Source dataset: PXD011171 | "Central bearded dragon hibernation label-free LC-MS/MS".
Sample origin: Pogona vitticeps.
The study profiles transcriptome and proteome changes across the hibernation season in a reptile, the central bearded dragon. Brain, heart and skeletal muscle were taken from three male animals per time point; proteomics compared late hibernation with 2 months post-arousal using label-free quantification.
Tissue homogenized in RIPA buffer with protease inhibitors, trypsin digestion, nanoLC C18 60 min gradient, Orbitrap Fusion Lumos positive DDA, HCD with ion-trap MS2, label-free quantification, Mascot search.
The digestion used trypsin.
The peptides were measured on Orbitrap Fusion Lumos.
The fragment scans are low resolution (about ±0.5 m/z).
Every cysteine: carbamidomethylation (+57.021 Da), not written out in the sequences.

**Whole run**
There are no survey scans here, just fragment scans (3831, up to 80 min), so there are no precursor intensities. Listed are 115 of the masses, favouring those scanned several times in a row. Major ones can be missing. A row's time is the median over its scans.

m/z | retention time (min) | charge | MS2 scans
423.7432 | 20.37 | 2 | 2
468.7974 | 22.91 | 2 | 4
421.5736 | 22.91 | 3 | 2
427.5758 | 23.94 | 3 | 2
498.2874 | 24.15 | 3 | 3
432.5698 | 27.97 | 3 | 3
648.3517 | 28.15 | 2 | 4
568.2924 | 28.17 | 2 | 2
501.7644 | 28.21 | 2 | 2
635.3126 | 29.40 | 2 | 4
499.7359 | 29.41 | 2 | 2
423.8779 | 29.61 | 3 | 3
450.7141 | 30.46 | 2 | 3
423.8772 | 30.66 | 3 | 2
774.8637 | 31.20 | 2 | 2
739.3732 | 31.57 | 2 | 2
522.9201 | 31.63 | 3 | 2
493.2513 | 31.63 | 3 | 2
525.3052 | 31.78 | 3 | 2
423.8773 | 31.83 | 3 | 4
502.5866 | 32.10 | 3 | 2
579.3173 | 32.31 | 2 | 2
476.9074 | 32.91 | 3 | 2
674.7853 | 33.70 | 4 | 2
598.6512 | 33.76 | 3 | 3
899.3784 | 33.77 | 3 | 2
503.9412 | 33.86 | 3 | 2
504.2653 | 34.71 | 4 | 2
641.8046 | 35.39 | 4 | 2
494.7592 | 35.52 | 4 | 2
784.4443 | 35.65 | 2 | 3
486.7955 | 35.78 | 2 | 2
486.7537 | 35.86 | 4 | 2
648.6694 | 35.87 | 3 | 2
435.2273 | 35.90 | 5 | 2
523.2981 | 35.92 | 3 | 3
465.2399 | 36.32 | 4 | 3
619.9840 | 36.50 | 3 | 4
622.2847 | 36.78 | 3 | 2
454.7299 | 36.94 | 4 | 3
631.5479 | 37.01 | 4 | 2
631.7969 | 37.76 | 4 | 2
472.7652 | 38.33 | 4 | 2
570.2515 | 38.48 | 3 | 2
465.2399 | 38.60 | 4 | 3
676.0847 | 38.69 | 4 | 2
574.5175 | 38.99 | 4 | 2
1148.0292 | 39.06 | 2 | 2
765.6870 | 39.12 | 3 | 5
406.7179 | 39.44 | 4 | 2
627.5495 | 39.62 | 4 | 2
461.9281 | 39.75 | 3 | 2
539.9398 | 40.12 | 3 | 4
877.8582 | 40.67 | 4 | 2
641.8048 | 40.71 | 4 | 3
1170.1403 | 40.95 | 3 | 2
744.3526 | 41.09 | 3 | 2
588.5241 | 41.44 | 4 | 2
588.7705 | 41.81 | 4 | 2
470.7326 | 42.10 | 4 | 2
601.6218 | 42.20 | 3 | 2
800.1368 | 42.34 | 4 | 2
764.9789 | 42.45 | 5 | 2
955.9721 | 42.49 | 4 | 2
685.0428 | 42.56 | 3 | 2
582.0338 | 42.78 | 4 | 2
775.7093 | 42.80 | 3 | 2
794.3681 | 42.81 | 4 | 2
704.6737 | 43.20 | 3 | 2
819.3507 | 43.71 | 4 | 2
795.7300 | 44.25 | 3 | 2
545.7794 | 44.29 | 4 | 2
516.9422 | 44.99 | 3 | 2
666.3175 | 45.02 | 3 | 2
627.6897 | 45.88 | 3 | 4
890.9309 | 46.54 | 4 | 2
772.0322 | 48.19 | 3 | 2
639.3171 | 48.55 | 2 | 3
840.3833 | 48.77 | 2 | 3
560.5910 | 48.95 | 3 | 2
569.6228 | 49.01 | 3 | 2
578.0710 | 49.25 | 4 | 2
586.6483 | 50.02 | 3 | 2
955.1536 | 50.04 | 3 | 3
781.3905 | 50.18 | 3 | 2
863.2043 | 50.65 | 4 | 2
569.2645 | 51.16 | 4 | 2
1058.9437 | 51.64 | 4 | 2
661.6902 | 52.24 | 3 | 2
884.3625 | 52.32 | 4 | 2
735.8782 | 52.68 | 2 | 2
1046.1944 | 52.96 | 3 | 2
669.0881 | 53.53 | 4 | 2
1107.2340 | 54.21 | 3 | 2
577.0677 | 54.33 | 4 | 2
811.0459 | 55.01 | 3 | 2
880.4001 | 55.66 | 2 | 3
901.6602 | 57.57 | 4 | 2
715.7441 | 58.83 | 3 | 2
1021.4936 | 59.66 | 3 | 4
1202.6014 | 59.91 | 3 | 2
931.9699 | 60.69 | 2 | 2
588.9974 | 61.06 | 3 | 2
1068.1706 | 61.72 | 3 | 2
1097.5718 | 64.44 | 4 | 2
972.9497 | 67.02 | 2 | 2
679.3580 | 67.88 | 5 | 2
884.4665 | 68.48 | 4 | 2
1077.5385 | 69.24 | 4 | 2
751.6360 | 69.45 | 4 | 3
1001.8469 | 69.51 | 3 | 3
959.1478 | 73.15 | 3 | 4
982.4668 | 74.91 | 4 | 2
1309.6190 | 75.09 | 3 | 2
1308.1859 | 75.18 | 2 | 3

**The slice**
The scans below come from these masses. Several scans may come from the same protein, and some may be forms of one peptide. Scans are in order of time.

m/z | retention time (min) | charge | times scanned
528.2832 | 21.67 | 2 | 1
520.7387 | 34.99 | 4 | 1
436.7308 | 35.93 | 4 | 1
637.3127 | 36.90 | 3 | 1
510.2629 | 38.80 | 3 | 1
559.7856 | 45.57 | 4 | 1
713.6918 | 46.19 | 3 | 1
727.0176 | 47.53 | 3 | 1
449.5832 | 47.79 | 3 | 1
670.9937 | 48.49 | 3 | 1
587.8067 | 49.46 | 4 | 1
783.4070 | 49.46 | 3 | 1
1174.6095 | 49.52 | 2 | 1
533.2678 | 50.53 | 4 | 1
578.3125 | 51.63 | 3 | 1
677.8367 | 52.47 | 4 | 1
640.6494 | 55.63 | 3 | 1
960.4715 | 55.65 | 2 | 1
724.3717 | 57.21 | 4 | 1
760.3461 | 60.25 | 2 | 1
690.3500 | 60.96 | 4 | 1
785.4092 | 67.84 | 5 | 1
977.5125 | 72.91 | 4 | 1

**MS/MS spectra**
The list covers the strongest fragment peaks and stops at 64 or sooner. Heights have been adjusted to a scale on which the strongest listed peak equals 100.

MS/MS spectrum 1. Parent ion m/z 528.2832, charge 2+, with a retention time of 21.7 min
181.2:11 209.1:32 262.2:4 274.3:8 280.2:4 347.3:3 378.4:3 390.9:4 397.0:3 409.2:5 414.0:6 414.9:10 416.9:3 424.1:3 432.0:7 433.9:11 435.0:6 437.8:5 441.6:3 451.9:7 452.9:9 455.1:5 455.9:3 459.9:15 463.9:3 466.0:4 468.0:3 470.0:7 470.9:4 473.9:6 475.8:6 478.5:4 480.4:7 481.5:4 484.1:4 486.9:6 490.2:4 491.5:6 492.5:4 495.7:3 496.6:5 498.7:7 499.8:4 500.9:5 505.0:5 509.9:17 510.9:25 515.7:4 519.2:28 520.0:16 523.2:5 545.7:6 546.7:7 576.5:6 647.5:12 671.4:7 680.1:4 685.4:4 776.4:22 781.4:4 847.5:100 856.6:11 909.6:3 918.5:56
Proposed peptide: HAAEATKTAR
Chance of being right: 99%
Peaks accounted for: y(3) at 347.3; y(6) at 647.5; y(7) at 776.4; y(8) at 847.5; y(9) at 918.5; y(9)(2+) at 459.9; b(2) at 209.1; b(3) at 280.2; b(4) at 409.2; b(3)-H2O at 262.2; a(2) at 181.2; p-H2O(2+) at 519.2

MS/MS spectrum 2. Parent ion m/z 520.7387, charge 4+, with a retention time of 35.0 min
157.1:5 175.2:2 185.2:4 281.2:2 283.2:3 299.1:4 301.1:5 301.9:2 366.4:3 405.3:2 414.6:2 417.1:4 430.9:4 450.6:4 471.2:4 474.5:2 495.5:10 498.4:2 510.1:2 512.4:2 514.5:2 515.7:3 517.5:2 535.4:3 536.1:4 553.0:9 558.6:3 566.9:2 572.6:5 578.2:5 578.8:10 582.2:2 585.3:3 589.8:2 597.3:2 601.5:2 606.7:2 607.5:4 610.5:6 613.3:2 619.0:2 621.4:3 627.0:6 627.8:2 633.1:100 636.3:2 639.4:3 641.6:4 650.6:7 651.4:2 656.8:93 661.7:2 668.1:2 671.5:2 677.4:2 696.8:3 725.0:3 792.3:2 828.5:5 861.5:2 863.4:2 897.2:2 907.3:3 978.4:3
Proposed peptide: LAYQRNDDDEEEAARER
Chance of being right: 99%
Peaks accounted for: y(1) at 175.2; y(8)(2+) at 495.5; y(9)(2+) at 553.0; y(12)(2+) at 725.0; y(15)(3+) at 633.1; y(16)(3+) at 656.8; b(2) at 185.2; b(7) at 861.5

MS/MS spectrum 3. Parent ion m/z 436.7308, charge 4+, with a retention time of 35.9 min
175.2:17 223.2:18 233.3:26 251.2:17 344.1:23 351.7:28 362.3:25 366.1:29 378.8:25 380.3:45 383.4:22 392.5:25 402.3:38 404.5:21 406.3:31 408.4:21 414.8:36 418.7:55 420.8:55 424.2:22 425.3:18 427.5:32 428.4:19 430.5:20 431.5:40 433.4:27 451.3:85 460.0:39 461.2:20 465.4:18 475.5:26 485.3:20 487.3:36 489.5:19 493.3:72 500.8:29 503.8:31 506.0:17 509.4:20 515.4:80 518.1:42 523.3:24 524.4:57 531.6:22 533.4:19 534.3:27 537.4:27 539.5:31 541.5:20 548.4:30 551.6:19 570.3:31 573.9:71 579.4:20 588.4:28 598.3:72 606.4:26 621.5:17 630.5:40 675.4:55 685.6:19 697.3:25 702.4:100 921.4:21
Proposed peptide: HIEAFVEDKSTPRSK
Chance of being right: 99%
Peaks accounted for: y(4) at 487.3; y(5) at 588.4; y(6) at 675.4; y(7)(2+) at 402.3; y(8)(2+) at 460.0; y(9)(2+) at 524.4; y(10)(2+) at 573.9; b(2) at 251.2; b(4) at 451.3; b(5) at 598.3; b(6) at 697.3; a(2) at 223.2

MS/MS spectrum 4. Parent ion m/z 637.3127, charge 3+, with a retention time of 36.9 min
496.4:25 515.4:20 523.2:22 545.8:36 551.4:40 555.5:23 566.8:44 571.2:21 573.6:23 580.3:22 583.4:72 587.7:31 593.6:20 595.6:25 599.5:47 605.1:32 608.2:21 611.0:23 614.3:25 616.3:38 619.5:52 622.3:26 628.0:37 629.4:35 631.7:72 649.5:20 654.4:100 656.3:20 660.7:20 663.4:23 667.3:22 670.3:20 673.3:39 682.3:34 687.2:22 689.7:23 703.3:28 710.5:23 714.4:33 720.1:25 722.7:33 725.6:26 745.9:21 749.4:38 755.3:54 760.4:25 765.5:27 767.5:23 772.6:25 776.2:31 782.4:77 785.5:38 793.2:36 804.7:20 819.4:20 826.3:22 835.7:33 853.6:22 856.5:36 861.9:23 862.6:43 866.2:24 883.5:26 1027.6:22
Proposed peptide: KVLAEDEANGTQASYASR
Chance of being right: 99%
Peaks accounted for: y(4) at 496.4; y(5) at 583.4; y(6) at 654.4; y(7) at 782.4; y(8) at 883.5; y(12)(2+) at 628.0; b(8) at 856.5; b(10) at 1027.6; b(7) or y(15)(2+) at 785.5

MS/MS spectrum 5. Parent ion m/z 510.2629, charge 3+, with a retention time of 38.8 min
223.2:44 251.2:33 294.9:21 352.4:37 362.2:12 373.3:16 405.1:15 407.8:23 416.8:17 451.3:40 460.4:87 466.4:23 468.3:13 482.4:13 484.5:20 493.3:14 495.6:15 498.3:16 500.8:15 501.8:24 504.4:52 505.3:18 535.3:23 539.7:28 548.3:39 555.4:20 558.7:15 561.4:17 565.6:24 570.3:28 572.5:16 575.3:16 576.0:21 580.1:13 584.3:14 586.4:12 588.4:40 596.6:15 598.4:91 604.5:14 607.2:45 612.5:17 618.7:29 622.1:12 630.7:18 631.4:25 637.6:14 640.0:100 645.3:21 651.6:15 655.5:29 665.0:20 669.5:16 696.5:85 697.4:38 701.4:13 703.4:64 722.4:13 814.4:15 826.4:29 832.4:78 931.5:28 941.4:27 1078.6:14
Against scan 3, the neutral mass is about 215.13 Da lighter. Shared peaks include that scan's b(2), b(4) and b(5). Moved by the same mass, divided by the ion's charge: scan 3's y(5) to 373.3 (y(3) here), y(6) to 460.4 (y(4) here), y(7)(2+) to 294.9 (y(5)(2+) here), y(8)(2+) to 352.4 (y(6)(2+) here), y(9)(2+) to 416.8 (y(7)(2+) here).
Proposed peptide: HIEAFVEDKSTPR
Chance of being right: 99%
Peaks accounted for: y(3) at 373.3; y(4) at 460.4; y(5) at 588.4; y(5)(2+) at 294.9; y(6) at 703.4; y(6)(2+) at 352.4; y(7) at 832.4; y(7)(2+) at 416.8; y(8) at 931.5; y(8)(2+) at 466.4; y(9) at 1078.6; y(10)(2+) at 575.3; y(11)(2+) at 640.0; y(12)(2+) at 696.5; b(2) at 251.2; b(4) at 451.3; b(5) at 598.4; b(7) at 826.4; b(8) at 941.4; b(9)(2+) at 535.3; b(3)-H2O at 362.2; a(2) at 223.2; p-H2O(3+) at 504.4

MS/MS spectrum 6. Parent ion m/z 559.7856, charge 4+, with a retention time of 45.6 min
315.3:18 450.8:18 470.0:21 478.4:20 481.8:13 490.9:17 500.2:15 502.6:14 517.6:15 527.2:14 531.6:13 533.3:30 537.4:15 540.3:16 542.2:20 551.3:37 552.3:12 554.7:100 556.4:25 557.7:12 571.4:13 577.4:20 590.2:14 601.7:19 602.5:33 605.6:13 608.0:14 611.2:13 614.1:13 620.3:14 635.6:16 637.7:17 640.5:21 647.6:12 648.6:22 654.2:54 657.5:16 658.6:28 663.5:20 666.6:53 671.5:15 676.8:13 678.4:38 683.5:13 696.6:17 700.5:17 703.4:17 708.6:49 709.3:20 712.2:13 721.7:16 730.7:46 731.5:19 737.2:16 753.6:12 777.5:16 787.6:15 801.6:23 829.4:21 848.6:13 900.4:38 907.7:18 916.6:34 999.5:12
Proposed peptide: LYKEELEETYHAKLENAR
Chance of being right: 99%
Peaks accounted for: y(5) at 602.5; y(6) at 730.7; y(7) at 801.6; y(9)(2+) at 551.3; y(11)(2+) at 666.6; y(13)(2+) at 787.6; y(15)(2+) at 916.6; y(16)(3+) at 654.2; y(17)(3+) at 708.6; b(5) at 663.5; y(6) 13C at 731.5

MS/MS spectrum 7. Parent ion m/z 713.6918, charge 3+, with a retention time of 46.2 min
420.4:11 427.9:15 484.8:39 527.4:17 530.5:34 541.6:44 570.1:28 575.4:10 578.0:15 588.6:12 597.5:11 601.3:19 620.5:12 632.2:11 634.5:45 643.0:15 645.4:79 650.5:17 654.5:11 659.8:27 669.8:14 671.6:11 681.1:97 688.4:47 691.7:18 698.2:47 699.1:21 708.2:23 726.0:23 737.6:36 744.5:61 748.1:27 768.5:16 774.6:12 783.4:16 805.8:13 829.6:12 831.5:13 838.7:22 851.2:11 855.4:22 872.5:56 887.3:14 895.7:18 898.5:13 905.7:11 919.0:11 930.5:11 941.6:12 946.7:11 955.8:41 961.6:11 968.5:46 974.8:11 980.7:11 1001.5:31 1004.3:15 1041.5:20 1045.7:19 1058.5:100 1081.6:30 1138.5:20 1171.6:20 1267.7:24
Proposed peptide: KKHADGMAELGEQVDNLQR
Chance of being right: 99%
Peaks accounted for: y(4) at 530.5; y(5) at 645.4; y(6) at 744.5; y(7) at 872.5; y(8) at 1001.5; y(9) at 1058.5; y(10) at 1171.6; b(7) at 768.5; b(8)(2+) at 420.4; b(9) at 968.5; b(9)(2+) at 484.8; b(10) at 1081.6; b(10)(2+) at 541.6; b(11)(2+) at 570.1; b(12) at 1267.7; b(12)(2+) at 634.5; b(13)(2+) at 698.2; b(14)(2+) at 748.1; b(15)(2+) at 805.8; b(17)(2+) at 919.0; y(9)-NH3 at 1041.5

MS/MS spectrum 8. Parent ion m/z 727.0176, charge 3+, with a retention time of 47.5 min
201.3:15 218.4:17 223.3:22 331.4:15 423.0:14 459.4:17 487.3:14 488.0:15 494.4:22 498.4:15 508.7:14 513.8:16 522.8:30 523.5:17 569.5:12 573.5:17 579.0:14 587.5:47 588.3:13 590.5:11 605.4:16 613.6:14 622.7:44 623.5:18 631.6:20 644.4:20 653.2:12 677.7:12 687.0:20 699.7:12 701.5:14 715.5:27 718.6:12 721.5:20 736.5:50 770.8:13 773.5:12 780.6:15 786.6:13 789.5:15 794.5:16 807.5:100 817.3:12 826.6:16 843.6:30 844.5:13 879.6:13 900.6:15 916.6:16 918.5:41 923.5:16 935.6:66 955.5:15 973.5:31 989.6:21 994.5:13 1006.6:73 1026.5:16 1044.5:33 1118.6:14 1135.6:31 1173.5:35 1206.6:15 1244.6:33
Proposed peptide: SYKHQAEEAEAQANQYLAK
Chance of being right: 99%
Peaks accounted for: y(2) at 218.4; y(3) at 331.4; y(4) at 494.4; y(6) at 736.5; y(7) at 807.5; y(8) at 935.6; y(9) at 1006.6; y(10) at 1135.6; y(11) at 1206.6; b(5) at 644.4; b(6) at 715.5; b(7)(2+) at 423.0; b(8) at 973.5; b(8)(2+) at 487.3; b(9) at 1044.5; b(9)(2+) at 522.8; b(10) at 1173.5; b(10)(2+) at 587.5; b(11) at 1244.6; b(11)(2+) at 622.7; b(12)(2+) at 687.0; b(15)(2+) at 843.6; y(5)-NH3 at 605.4; y(8)-NH3 at 918.5; y(9)-NH3 at 989.6; y(10)-NH3 at 1118.6; b(8)-H2O at 955.5; b(9)-H2O at 1026.5; b(9)-H2O(2+) at 513.8

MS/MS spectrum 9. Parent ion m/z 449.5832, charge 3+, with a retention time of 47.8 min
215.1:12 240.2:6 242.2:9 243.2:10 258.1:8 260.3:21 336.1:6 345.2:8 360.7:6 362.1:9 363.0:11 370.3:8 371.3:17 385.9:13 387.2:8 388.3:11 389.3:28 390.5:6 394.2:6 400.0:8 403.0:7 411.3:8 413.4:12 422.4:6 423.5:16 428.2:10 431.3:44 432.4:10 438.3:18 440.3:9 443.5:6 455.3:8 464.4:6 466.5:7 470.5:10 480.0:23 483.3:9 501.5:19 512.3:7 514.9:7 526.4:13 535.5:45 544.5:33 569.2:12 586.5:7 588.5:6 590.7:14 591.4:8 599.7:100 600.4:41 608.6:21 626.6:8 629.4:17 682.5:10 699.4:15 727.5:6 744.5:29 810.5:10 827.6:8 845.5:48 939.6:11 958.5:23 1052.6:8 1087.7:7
Proposed peptide: MQELTDKLQLK
Chance of being right: 99%
Peaks accounted for: y(2) at 260.3; y(3) at 388.3; y(4) at 501.5; y(5) at 629.4; y(6) at 744.5; y(7) at 845.5; y(7)(2+) at 423.5; y(8) at 958.5; y(8)(2+) at 480.0; y(10)(2+) at 608.6; b(3) at 389.3; y(3)-H2O at 370.3; y(6)-NH3 at 727.5; y(10)-H2O(2+) at 599.7; b(2)-H2O or y(2)-H2O at 242.2; y(3)-NH3 or b(3)-H2O at 371.3; b(9)-H2O(2+) or y(9)-H2O(2+) at 535.5; y(9)(2+) or b(9)(2+) at 544.5; b(3) 13C at 390.5

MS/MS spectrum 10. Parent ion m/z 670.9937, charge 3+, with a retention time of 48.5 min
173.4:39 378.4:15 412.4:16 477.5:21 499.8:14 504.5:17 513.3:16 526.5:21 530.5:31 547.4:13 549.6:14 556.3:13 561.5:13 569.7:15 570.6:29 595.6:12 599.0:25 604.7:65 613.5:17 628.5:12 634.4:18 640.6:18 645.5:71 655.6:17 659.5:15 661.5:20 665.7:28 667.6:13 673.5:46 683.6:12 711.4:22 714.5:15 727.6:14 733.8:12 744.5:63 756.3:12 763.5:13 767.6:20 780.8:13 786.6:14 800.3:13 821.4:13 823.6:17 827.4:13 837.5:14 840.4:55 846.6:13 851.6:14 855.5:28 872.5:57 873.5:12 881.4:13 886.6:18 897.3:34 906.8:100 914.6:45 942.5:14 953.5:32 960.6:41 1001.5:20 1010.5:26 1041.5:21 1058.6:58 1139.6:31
Against scan 7, this peptide measures about 128.09 Da lighter. Recurring here: that scan's y(4), y(5), y(6), y(7), y(8) and y(9). Shifted by that mass, divided by the ion's charge: scan 7's b(9) to 840.4 (b(8) here), b(10) to 953.5 (b(9) here), b(10)(2+) to 477.5 (b(9)(2+) here), b(12) to 1139.6 (b(11) here), b(13)(2+) to 634.4 (b(12)(2+) here).
Proposed peptide: KHADGMAELGEQVDNLQR
Chance of being right: 99%
Peaks accounted for: y(4) at 530.5; y(5) at 645.5; y(6) at 744.5; y(7) at 872.5; y(8) at 1001.5; y(9) at 1058.6; y(14)(2+) at 780.8; b(7) at 711.4; b(8) at 840.4; b(9) at 953.5; b(9)(2+) at 477.5; b(10) at 1010.5; b(11) at 1139.6; b(12)(2+) at 634.4; y(9)-NH3 at 1041.5; b(11)-H2O(2+) at 561.5; b(11)(2+) or b(16)(3+) at 570.6

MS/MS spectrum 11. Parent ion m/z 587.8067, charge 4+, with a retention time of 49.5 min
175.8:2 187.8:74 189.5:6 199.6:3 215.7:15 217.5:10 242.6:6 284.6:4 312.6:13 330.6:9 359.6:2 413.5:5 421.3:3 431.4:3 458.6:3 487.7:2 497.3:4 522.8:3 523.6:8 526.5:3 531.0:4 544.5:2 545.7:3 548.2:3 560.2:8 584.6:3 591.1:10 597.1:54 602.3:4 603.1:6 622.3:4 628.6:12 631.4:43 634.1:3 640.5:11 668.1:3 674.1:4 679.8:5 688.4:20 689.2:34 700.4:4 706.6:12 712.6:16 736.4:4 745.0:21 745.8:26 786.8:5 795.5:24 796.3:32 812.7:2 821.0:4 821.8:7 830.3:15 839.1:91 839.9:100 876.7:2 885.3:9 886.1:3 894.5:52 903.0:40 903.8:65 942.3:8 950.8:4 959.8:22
Proposed peptide: TIDTLQSTLDSEAKSRNEAIR
Chance of being right: 99%
Peaks accounted for: y(5) at 602.3; y(13)(2+) at 745.0; y(14)(2+) at 795.5; y(15)(2+) at 839.1; y(16)(2+) at 903.0; y(17)(2+) at 959.8; b(15)(2+) at 796.3; y(12)(2+) or b(13)(2+) at 688.4

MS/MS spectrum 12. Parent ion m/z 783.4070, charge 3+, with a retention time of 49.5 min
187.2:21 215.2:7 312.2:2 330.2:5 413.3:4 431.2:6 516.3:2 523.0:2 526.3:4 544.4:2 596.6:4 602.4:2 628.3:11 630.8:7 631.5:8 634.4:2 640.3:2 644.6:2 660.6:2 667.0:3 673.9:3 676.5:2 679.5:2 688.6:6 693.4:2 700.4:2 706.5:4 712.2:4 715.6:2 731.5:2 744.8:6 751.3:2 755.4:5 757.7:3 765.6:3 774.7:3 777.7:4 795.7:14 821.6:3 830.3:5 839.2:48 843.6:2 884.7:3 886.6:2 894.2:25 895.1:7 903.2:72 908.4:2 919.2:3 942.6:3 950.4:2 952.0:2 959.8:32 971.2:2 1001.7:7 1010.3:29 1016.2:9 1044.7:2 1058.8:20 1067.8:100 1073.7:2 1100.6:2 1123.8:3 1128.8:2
Same neutral mass as scan 11, at another charge and at about the same time. Recurring here: scan 11's y(14)(2+), y(15)(2+), y(16)(2+) and y(17)(2+).
Proposed peptide: TIDTLQSTLDSEAKSRNEAIR
Chance of being right: 99%
Peaks accounted for: y(9) at 1044.7; y(11)(2+) at 630.8; y(14)(2+) at 795.7; y(15)(2+) at 839.2; y(16)(2+) at 903.2; y(17)(2+) at 959.8; y(18)(2+) at 1010.3; y(19)(2+) at 1067.8; b(2) at 215.2; b(3) at 330.2; b(4) at 431.2; b(5) at 544.4; y(16)-H2O(2+) at 894.2; y(19)-H2O(2+) at 1058.8; b(4)-H2O at 413.3; b(5)-H2O at 526.3; a(2) at 187.2

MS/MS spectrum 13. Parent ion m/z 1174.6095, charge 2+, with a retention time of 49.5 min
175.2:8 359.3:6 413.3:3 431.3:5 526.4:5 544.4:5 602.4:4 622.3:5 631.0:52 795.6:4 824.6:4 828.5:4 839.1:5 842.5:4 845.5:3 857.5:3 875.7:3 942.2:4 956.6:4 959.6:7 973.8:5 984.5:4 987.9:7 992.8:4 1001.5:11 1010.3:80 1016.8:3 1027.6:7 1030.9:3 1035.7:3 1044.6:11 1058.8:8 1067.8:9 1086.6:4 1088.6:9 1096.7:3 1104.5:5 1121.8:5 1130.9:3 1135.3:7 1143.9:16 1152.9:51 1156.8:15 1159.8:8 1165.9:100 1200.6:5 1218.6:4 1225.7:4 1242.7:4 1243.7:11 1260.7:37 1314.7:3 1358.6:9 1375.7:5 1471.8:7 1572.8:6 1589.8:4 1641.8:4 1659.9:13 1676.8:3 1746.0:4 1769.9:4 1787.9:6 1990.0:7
The same neutral mass as scan 12, at another charge and at about the same time. Shared peaks include scan 12's b(5), y(9), y(11)(2+), y(14)(2+), y(15)(2+), y(17)(2+), y(18)(2+) and y(19)(2+).
Proposed peptide: TIDTLQSTLDSEAKSRNEAIR
Chance of being right: 99%
Peaks accounted for: y(1) at 175.2; y(3) at 359.3; y(5) at 602.4; y(7) at 845.5; y(9) at 1044.6; y(11) at 1260.7; y(11)(2+) at 631.0; y(14) at 1589.8; y(14)(2+) at 795.6; y(15) at 1676.8; y(15)(2+) at 839.1; y(17)(2+) at 959.6; y(18)(2+) at 1010.3; y(19)(2+) at 1067.8; b(4) at 431.3; b(5) at 544.4; b(10) at 1088.6; b(18) at 1990.0; y(7)-NH3 at 828.5; y(9)-NH3 at 1027.6; y(11)-H2O at 1242.7; y(11)-NH3 at 1243.7; y(13)-NH3 at 1471.8; y(15)-NH3 at 1659.9; y(16)-NH3 at 1787.9; y(19)-H2O(2+) at 1058.8; b(4)-H2O at 413.3; b(5)-H2O at 526.4; b(8)-H2O at 842.5; b(13)-NH3 at 1358.6; y(18)-H2O(2+) or y(18)-NH3(2+) at 1001.5; p-H2O(2+) at 1165.9

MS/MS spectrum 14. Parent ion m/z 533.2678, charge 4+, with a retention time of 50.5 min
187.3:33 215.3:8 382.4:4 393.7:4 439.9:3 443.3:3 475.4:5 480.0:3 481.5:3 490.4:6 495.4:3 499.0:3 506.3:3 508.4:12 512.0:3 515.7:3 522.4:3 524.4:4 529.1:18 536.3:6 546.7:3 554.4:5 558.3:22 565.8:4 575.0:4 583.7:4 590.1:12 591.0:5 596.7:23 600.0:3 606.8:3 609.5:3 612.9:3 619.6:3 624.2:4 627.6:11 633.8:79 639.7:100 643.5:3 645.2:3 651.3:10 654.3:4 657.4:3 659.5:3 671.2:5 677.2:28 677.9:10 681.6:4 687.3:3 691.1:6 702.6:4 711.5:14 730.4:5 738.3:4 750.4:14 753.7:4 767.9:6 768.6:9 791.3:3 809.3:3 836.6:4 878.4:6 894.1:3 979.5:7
Proposed peptide: TLEDHLNEAKTKVDEMTR
Chance of being right: 99%
Peaks accounted for: y(4) at 536.3; y(5) at 651.3; y(6) at 750.4; y(7) at 878.4; y(8) at 979.5; y(9)(2+) at 554.4; y(10)(2+) at 590.1; y(12)(2+) at 711.5; y(14)(2+) at 836.6; y(14)(3+) at 558.3; y(15)(2+) at 894.1; y(15)(3+) at 596.7; y(16)(3+) at 639.7; y(17)(3+) at 677.2; b(2) at 215.3; a(2) at 187.3; p-H2O(4+) at 529.1

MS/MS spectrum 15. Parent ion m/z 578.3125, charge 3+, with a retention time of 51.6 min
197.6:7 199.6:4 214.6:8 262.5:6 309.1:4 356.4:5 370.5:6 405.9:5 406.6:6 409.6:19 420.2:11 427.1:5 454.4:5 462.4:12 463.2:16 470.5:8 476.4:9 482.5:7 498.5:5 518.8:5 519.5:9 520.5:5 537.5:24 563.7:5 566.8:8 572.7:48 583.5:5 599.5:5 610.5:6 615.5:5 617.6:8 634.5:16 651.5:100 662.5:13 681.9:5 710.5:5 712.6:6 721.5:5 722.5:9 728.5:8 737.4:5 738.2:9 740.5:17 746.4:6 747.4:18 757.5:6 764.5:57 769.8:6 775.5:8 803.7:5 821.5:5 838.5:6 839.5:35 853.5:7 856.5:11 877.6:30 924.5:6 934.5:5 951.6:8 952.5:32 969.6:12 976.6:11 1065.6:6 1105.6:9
Proposed peptide: QLEEKEVLINQFSR
Chance of being right: 99%
Peaks accounted for: y(4) at 537.5; y(5) at 651.5; y(6) at 764.5; y(7) at 877.6; y(8) at 976.6; y(9) at 1105.6; y(10)(2+) at 617.6; y(11)(2+) at 681.9; b(6) at 757.5; b(7) at 856.5; b(8) at 969.6; y(6)-NH3 at 747.4; b(6)-NH3 at 740.5; b(7)-H2O at 838.5; b(8)-H2O at 951.6; b(8)-H2O(2+) at 476.4; b(9)-NH3 at 1065.6; p-H2O(3+) at 572.7

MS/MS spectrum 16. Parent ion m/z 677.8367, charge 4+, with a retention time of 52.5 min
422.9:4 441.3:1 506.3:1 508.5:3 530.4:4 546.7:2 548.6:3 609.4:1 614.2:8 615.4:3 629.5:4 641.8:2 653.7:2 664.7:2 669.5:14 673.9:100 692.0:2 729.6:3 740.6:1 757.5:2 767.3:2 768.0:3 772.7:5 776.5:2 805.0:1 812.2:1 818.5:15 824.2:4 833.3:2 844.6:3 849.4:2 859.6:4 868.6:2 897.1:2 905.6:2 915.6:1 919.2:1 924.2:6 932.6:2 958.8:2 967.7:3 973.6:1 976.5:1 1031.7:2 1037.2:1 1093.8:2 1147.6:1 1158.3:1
Proposed peptide: QQHELDDAEERAEIAESQVNKLR
Chance of being right: 99%
Peaks accounted for: y(4) at 530.4; y(5) at 629.5; y(7) at 844.6; y(7)(2+) at 422.9; y(21)(3+) at 818.5

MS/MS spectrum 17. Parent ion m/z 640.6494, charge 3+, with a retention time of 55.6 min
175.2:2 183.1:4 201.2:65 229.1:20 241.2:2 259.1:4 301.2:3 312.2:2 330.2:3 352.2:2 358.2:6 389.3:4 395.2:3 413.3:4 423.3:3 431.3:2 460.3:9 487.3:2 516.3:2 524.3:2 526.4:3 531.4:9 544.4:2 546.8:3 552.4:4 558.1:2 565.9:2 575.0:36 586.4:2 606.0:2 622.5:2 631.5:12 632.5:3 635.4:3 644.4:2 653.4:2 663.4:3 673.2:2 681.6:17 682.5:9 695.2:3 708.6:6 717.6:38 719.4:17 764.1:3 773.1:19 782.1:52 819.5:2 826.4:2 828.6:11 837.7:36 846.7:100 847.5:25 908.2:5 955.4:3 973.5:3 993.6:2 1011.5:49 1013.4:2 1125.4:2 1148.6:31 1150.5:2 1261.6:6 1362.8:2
Proposed peptide: DLEEATLHYESTAATLR
Chance of being right: 99%
Peaks accounted for: y(1) at 175.2; y(3) at 389.3; y(4) at 460.3; y(5) at 531.4; y(7) at 719.4; y(9) at 1011.5; y(10) at 1148.6; y(10)(2+) at 575.0; y(11) at 1261.6; y(11)(2+) at 631.5; y(12) at 1362.8; y(12)(2+) at 681.6; y(13)(2+) at 717.6; y(14)(2+) at 782.1; y(15)(2+) at 846.7; b(2) at 229.1; b(3) at 358.2; b(4) at 487.3; b(5) at 558.1; y(9)-H2O at 993.6; y(10)-H2O(2+) at 565.9; y(11)-H2O(2+) at 622.5; y(13)-H2O(2+) at 708.6; y(14)-H2O(2+) at 773.1; a(2) at 201.2; a(3) at 330.2

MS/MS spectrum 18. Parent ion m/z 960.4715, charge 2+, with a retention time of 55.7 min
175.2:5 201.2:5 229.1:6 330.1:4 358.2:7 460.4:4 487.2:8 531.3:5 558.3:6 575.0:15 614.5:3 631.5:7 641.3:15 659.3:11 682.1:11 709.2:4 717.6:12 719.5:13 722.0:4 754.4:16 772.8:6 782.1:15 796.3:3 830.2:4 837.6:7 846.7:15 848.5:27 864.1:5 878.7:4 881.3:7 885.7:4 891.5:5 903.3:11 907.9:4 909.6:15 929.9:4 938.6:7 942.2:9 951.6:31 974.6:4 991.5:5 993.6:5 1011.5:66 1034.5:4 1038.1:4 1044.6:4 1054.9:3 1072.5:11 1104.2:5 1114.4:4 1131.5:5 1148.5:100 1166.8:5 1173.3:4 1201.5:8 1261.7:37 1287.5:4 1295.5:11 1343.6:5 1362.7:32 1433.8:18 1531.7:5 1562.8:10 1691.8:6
Same neutral mass as scan 17, at another charge and at about the same time. Shared peaks include scan 17's y(10)(2+), y(11), y(11)(2+), y(12), y(12)(2+), y(13)(2+), y(14)(2+) and y(15)(2+).
Proposed peptide: DLEEATLHYESTAATLR
Chance of being right: 99%
Peaks accounted for: y(1) at 175.2; y(4) at 460.4; y(5) at 531.3; y(7) at 719.5; y(8) at 848.5; y(9) at 1011.5; y(10) at 1148.5; y(10)(2+) at 575.0; y(11) at 1261.7; y(11)(2+) at 631.5; y(12) at 1362.7; y(12)(2+) at 682.1; y(13) at 1433.8; y(13)(2+) at 717.6; y(14) at 1562.8; y(14)(2+) at 782.1; y(15) at 1691.8; y(15)(2+) at 846.7; y(16)(2+) at 903.3; b(2) at 229.1; b(3) at 358.2; b(4) at 487.2; b(5) at 558.3; b(6) at 659.3; b(8) at 909.6; b(9) at 1072.5; b(10) at 1201.5; b(14) at 1531.7; y(6)-H2O at 614.5; y(9)-H2O at 993.6; y(10)-NH3 at 1131.5; b(6)-H2O at 641.3; b(7)-H2O at 754.4; b(8)-H2O at 891.5; a(2) at 201.2; a(3) at 330.1; a(9) at 1044.6; p-H2O(2+) at 951.6

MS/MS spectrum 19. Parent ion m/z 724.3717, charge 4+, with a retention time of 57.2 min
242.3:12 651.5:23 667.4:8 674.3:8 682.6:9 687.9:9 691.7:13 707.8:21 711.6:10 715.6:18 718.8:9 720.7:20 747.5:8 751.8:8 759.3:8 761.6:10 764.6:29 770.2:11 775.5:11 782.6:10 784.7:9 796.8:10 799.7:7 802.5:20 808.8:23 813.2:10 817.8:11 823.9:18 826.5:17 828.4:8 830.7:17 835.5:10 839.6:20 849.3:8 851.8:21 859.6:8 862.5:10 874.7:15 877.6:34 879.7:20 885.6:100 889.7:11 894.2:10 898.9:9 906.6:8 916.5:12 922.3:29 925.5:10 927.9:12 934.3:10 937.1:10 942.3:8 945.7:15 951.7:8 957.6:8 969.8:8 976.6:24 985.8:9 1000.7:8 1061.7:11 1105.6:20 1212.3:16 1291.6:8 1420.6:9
Relative to scan 15, the neutral mass is about 1161.54 Da heavier. The peaks in common include scan 15's y(5), y(6), y(7), y(8) and y(9).
Proposed peptide: LQTENGEYARQLEEKEVLINQFSR
Chance of being right: 99%
Peaks accounted for: y(5) at 651.5; y(6) at 764.6; y(7) at 877.6; y(8) at 976.6; y(9) at 1105.6; y(18)(3+) at 751.8; y(20)(2+) at 1212.3; y(20)(3+) at 808.8; y(21)(3+) at 851.8; b(2) at 242.3; y(7)-H2O at 859.6; b(17)-H2O(2+) at 1000.7

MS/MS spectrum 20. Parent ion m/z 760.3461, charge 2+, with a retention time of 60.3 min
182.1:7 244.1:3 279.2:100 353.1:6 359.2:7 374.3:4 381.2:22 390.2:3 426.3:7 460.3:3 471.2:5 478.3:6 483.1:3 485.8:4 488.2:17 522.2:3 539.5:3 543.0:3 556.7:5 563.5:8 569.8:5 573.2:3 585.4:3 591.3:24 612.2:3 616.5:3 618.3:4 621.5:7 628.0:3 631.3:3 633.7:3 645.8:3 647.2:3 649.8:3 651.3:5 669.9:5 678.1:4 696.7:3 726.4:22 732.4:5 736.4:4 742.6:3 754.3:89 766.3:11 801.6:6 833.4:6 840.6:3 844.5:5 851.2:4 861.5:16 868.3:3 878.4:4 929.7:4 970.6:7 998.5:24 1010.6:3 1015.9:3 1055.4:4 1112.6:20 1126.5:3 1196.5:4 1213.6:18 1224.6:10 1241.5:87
Proposed peptide: DAGHPLYPFNEPY
Chance of being right: 99%
Peaks accounted for: y(1) at 182.1; y(2) at 279.2; y(4) at 522.2; y(6) at 766.3; b(3) at 244.1; b(4) at 381.2; b(5) at 478.3; b(6) at 591.3; b(7) at 754.3; b(9) at 998.5; b(10) at 1112.6; b(11) at 1241.5; y(3)-H2O at 390.2; y(5)-H2O at 651.3; b(5)-H2O at 460.3; b(7)-H2O at 736.4; b(8)-H2O at 833.4; b(11)-NH3 at 1224.6; a(4) at 353.1; a(7) at 726.4; a(11) at 1213.6

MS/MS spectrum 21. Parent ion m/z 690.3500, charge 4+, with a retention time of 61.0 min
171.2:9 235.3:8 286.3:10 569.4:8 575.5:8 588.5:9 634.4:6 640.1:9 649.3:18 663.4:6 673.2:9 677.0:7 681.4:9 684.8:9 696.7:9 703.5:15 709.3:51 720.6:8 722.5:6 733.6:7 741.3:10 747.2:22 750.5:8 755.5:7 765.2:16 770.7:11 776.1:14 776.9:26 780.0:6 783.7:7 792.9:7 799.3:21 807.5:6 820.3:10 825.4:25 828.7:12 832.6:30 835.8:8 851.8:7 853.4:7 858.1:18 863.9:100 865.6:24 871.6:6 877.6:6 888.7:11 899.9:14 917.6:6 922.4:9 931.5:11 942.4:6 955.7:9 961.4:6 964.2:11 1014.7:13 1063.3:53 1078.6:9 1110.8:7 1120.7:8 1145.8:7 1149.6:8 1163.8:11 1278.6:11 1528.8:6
Relative to scan 5, this peptide measures about 1229.60 Da heavier. The peaks in common include scan 5's y(5), y(6), y(8), y(9), y(10)(2+), y(11)(2+) and y(12)(2+).
Proposed peptide: AVDFSNPTQAAKHIEAFVEDKSTPR
Chance of being right: 99%
Peaks accounted for: y(5) at 588.5; y(6) at 703.5; y(8) at 931.5; y(9) at 1078.6; y(10) at 1149.6; y(10)(2+) at 575.5; y(11) at 1278.6; y(11)(2+) at 640.1; y(12)(2+) at 696.7; y(13) at 1528.8; y(13)(2+) at 765.2; y(16)(2+) at 899.9; y(18)(2+) at 1014.7; y(18)(3+) at 677.0; y(19)(2+) at 1063.3; y(19)(3+) at 709.3; y(20)(3+) at 747.2; y(21)(2+) at 1163.8; y(22)(3+) at 825.4; y(23)(3+) at 863.9; b(2) at 171.2; b(3) at 286.3; b(6) at 634.4; y(14)-H2O(2+) at 820.3; b(14)(2+) or y(20)-H2O(3+) at 741.3; y(7) or b(8) at 832.6; y(17)(2+) or b(18)(2+) at 964.2

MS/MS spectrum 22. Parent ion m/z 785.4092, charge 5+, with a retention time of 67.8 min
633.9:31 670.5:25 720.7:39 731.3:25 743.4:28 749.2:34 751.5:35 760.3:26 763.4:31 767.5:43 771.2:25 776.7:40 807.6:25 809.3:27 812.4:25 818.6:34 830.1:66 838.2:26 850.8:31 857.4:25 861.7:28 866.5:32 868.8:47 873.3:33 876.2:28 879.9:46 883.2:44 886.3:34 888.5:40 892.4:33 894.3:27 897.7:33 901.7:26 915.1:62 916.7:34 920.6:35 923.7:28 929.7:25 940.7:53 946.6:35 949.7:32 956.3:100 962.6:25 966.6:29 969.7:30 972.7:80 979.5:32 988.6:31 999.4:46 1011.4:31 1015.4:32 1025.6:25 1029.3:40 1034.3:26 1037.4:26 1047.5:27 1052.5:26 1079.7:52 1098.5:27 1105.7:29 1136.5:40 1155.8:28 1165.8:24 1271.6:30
Proposed peptide: LSDGGKAANANVGIGDIVLTIDGISADGM(+15.99)THLEAQNKIK
Chance of being right: 90%
Peaks accounted for: y(19)(2+) at 1029.3; y(20)(2+) at 1079.7; y(21)(2+) at 1136.5; y(26)(3+) at 923.7; y(30)(3+) at 1037.4; b(11) at 999.4; b(12) at 1098.5; y(7)-H2O at 812.4; a(10) at 857.4

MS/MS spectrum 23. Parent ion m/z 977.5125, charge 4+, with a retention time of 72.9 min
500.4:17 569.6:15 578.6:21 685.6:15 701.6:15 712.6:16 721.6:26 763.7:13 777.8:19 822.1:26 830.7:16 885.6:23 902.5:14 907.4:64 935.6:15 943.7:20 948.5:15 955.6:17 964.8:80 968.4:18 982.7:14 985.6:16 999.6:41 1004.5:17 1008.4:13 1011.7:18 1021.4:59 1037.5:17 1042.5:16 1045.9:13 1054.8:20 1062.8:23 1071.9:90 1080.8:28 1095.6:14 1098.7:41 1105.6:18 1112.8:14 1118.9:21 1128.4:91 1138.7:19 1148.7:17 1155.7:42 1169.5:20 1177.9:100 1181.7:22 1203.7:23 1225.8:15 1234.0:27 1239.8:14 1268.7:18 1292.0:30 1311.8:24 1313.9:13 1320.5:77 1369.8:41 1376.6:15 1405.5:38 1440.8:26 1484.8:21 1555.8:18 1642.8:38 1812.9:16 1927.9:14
Relative to scan 22, this peptide measures about 15.99 Da lighter. The peaks in common include that scan's b(11) and b(12). Moved by the same mass, divided by the ion's charge: that scan's y(19)(2+) to 1021.4, y(20)(2+) to 1071.9, y(21)(2+) to 1128.4.
Proposed peptide: LSDGGKAANANVGIGDIVLTIDGISADGMTHLEAQNKIK
Chance of being right: 99%
Peaks accounted for: y(6) at 701.6; y(7) at 830.7; y(8) at 943.7; y(9) at 1080.8; y(10) at 1181.7; y(12) at 1369.8; y(12)(2+) at 685.6; y(13) at 1484.8; y(14) at 1555.8; y(15) at 1642.8; y(15)(2+) at 822.1; y(17) at 1812.9; y(17)(2+) at 907.4; y(18) at 1927.9; y(18)(2+) at 964.8; y(19)(2+) at 1021.4; y(20)(2+) at 1071.9; y(21)(2+) at 1128.4; y(22)(2+) at 1177.9; y(24)(2+) at 1292.0; y(25)(2+) at 1320.5; y(26)(2+) at 1376.6; y(27)(2+) at 1405.5; y(29)(3+) at 1008.4; b(10) at 885.6; b(11) at 999.6; b(11)(2+) at 500.4; b(12) at 1098.7; b(13) at 1155.7; b(13)(2+) at 578.6; b(14) at 1268.7; b(16) at 1440.8; b(17)(2+) at 777.8; b(13)-NH3 at 1138.7; y(20)-H2O(2+) or y(9)-H2O at 1062.8

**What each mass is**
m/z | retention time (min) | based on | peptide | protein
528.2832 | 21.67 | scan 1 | HAAEATKTAR | MYH15
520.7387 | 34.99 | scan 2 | LAYQRNDDDEEEAARER | CALD1
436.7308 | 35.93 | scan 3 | HIEAFVEDKSTPRSK | AGT
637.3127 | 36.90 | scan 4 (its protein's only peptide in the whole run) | KVLAEDEANGTQASYASR | CLIP1 (rests on one peptide)
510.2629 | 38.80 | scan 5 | HIEAFVEDKSTPR | AGT
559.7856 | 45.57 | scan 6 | LYKEELEETYHAKLENAR | LMNB1
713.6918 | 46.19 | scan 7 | KKHADGMAELGEQVDNLQR | MYH15
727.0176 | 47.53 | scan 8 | SYKHQAEEAEAQANQYLAK | MYH15
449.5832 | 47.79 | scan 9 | MQELTDKLQLK | MYH15
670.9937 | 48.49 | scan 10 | KHADGMAELGEQVDNLQR | MYH15
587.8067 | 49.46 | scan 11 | TIDTLQSTLDSEAKSRNEAIR | MYH15
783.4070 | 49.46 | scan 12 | TIDTLQSTLDSEAKSRNEAIR | MYH15
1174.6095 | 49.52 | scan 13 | TIDTLQSTLDSEAKSRNEAIR | MYH15
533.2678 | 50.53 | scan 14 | TLEDHLNEAKTKVDEMTR | MYH15
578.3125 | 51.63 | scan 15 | QLEEKEVLINQFSR | MYH15
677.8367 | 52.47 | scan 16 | QQHELDDAEERAEIAESQVNKLR | MYH15
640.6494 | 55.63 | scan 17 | DLEEATLHYESTAATLR | MYH15
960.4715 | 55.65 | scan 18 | DLEEATLHYESTAATLR | MYH15
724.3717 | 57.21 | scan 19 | LQTENGEYARQLEEKEVLINQFSR | MYH15
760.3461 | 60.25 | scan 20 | DAGHPLYPFNEPY | AKR1A1
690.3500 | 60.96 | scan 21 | AVDFSNPTQAAKHIEAFVEDKSTPR | AGT
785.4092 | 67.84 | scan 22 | LSDGGKAANANVGIGDIVLTIDGISADGM(+15.99)THLEAQNKIK | PDLIM5
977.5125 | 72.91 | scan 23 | LSDGGKAANANVGIGDIVLTIDGISADGMTHLEAQNKIK | PDLIM5

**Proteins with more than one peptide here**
- Scans 1, 7, 8, 9, 10, 11, 12, 13, 14, 15, 16, 17, 18 and 19: 11 peptides of Myosin-15 isoform X1 (MYH15, A0ABM5FX89). These scans cover residues 1177-1212, 1251-1268, 1280-1303, 1593-1613, 1635-1644, 1864-1874, 1877-1895 and 1899-1921 of its 1963 residues.
- Scans 3, 5 and 21: 3 peptides of Angiotensinogen (AGT, A0ABM5FWP4). These scans cover residues 209-235 of its 454 residues.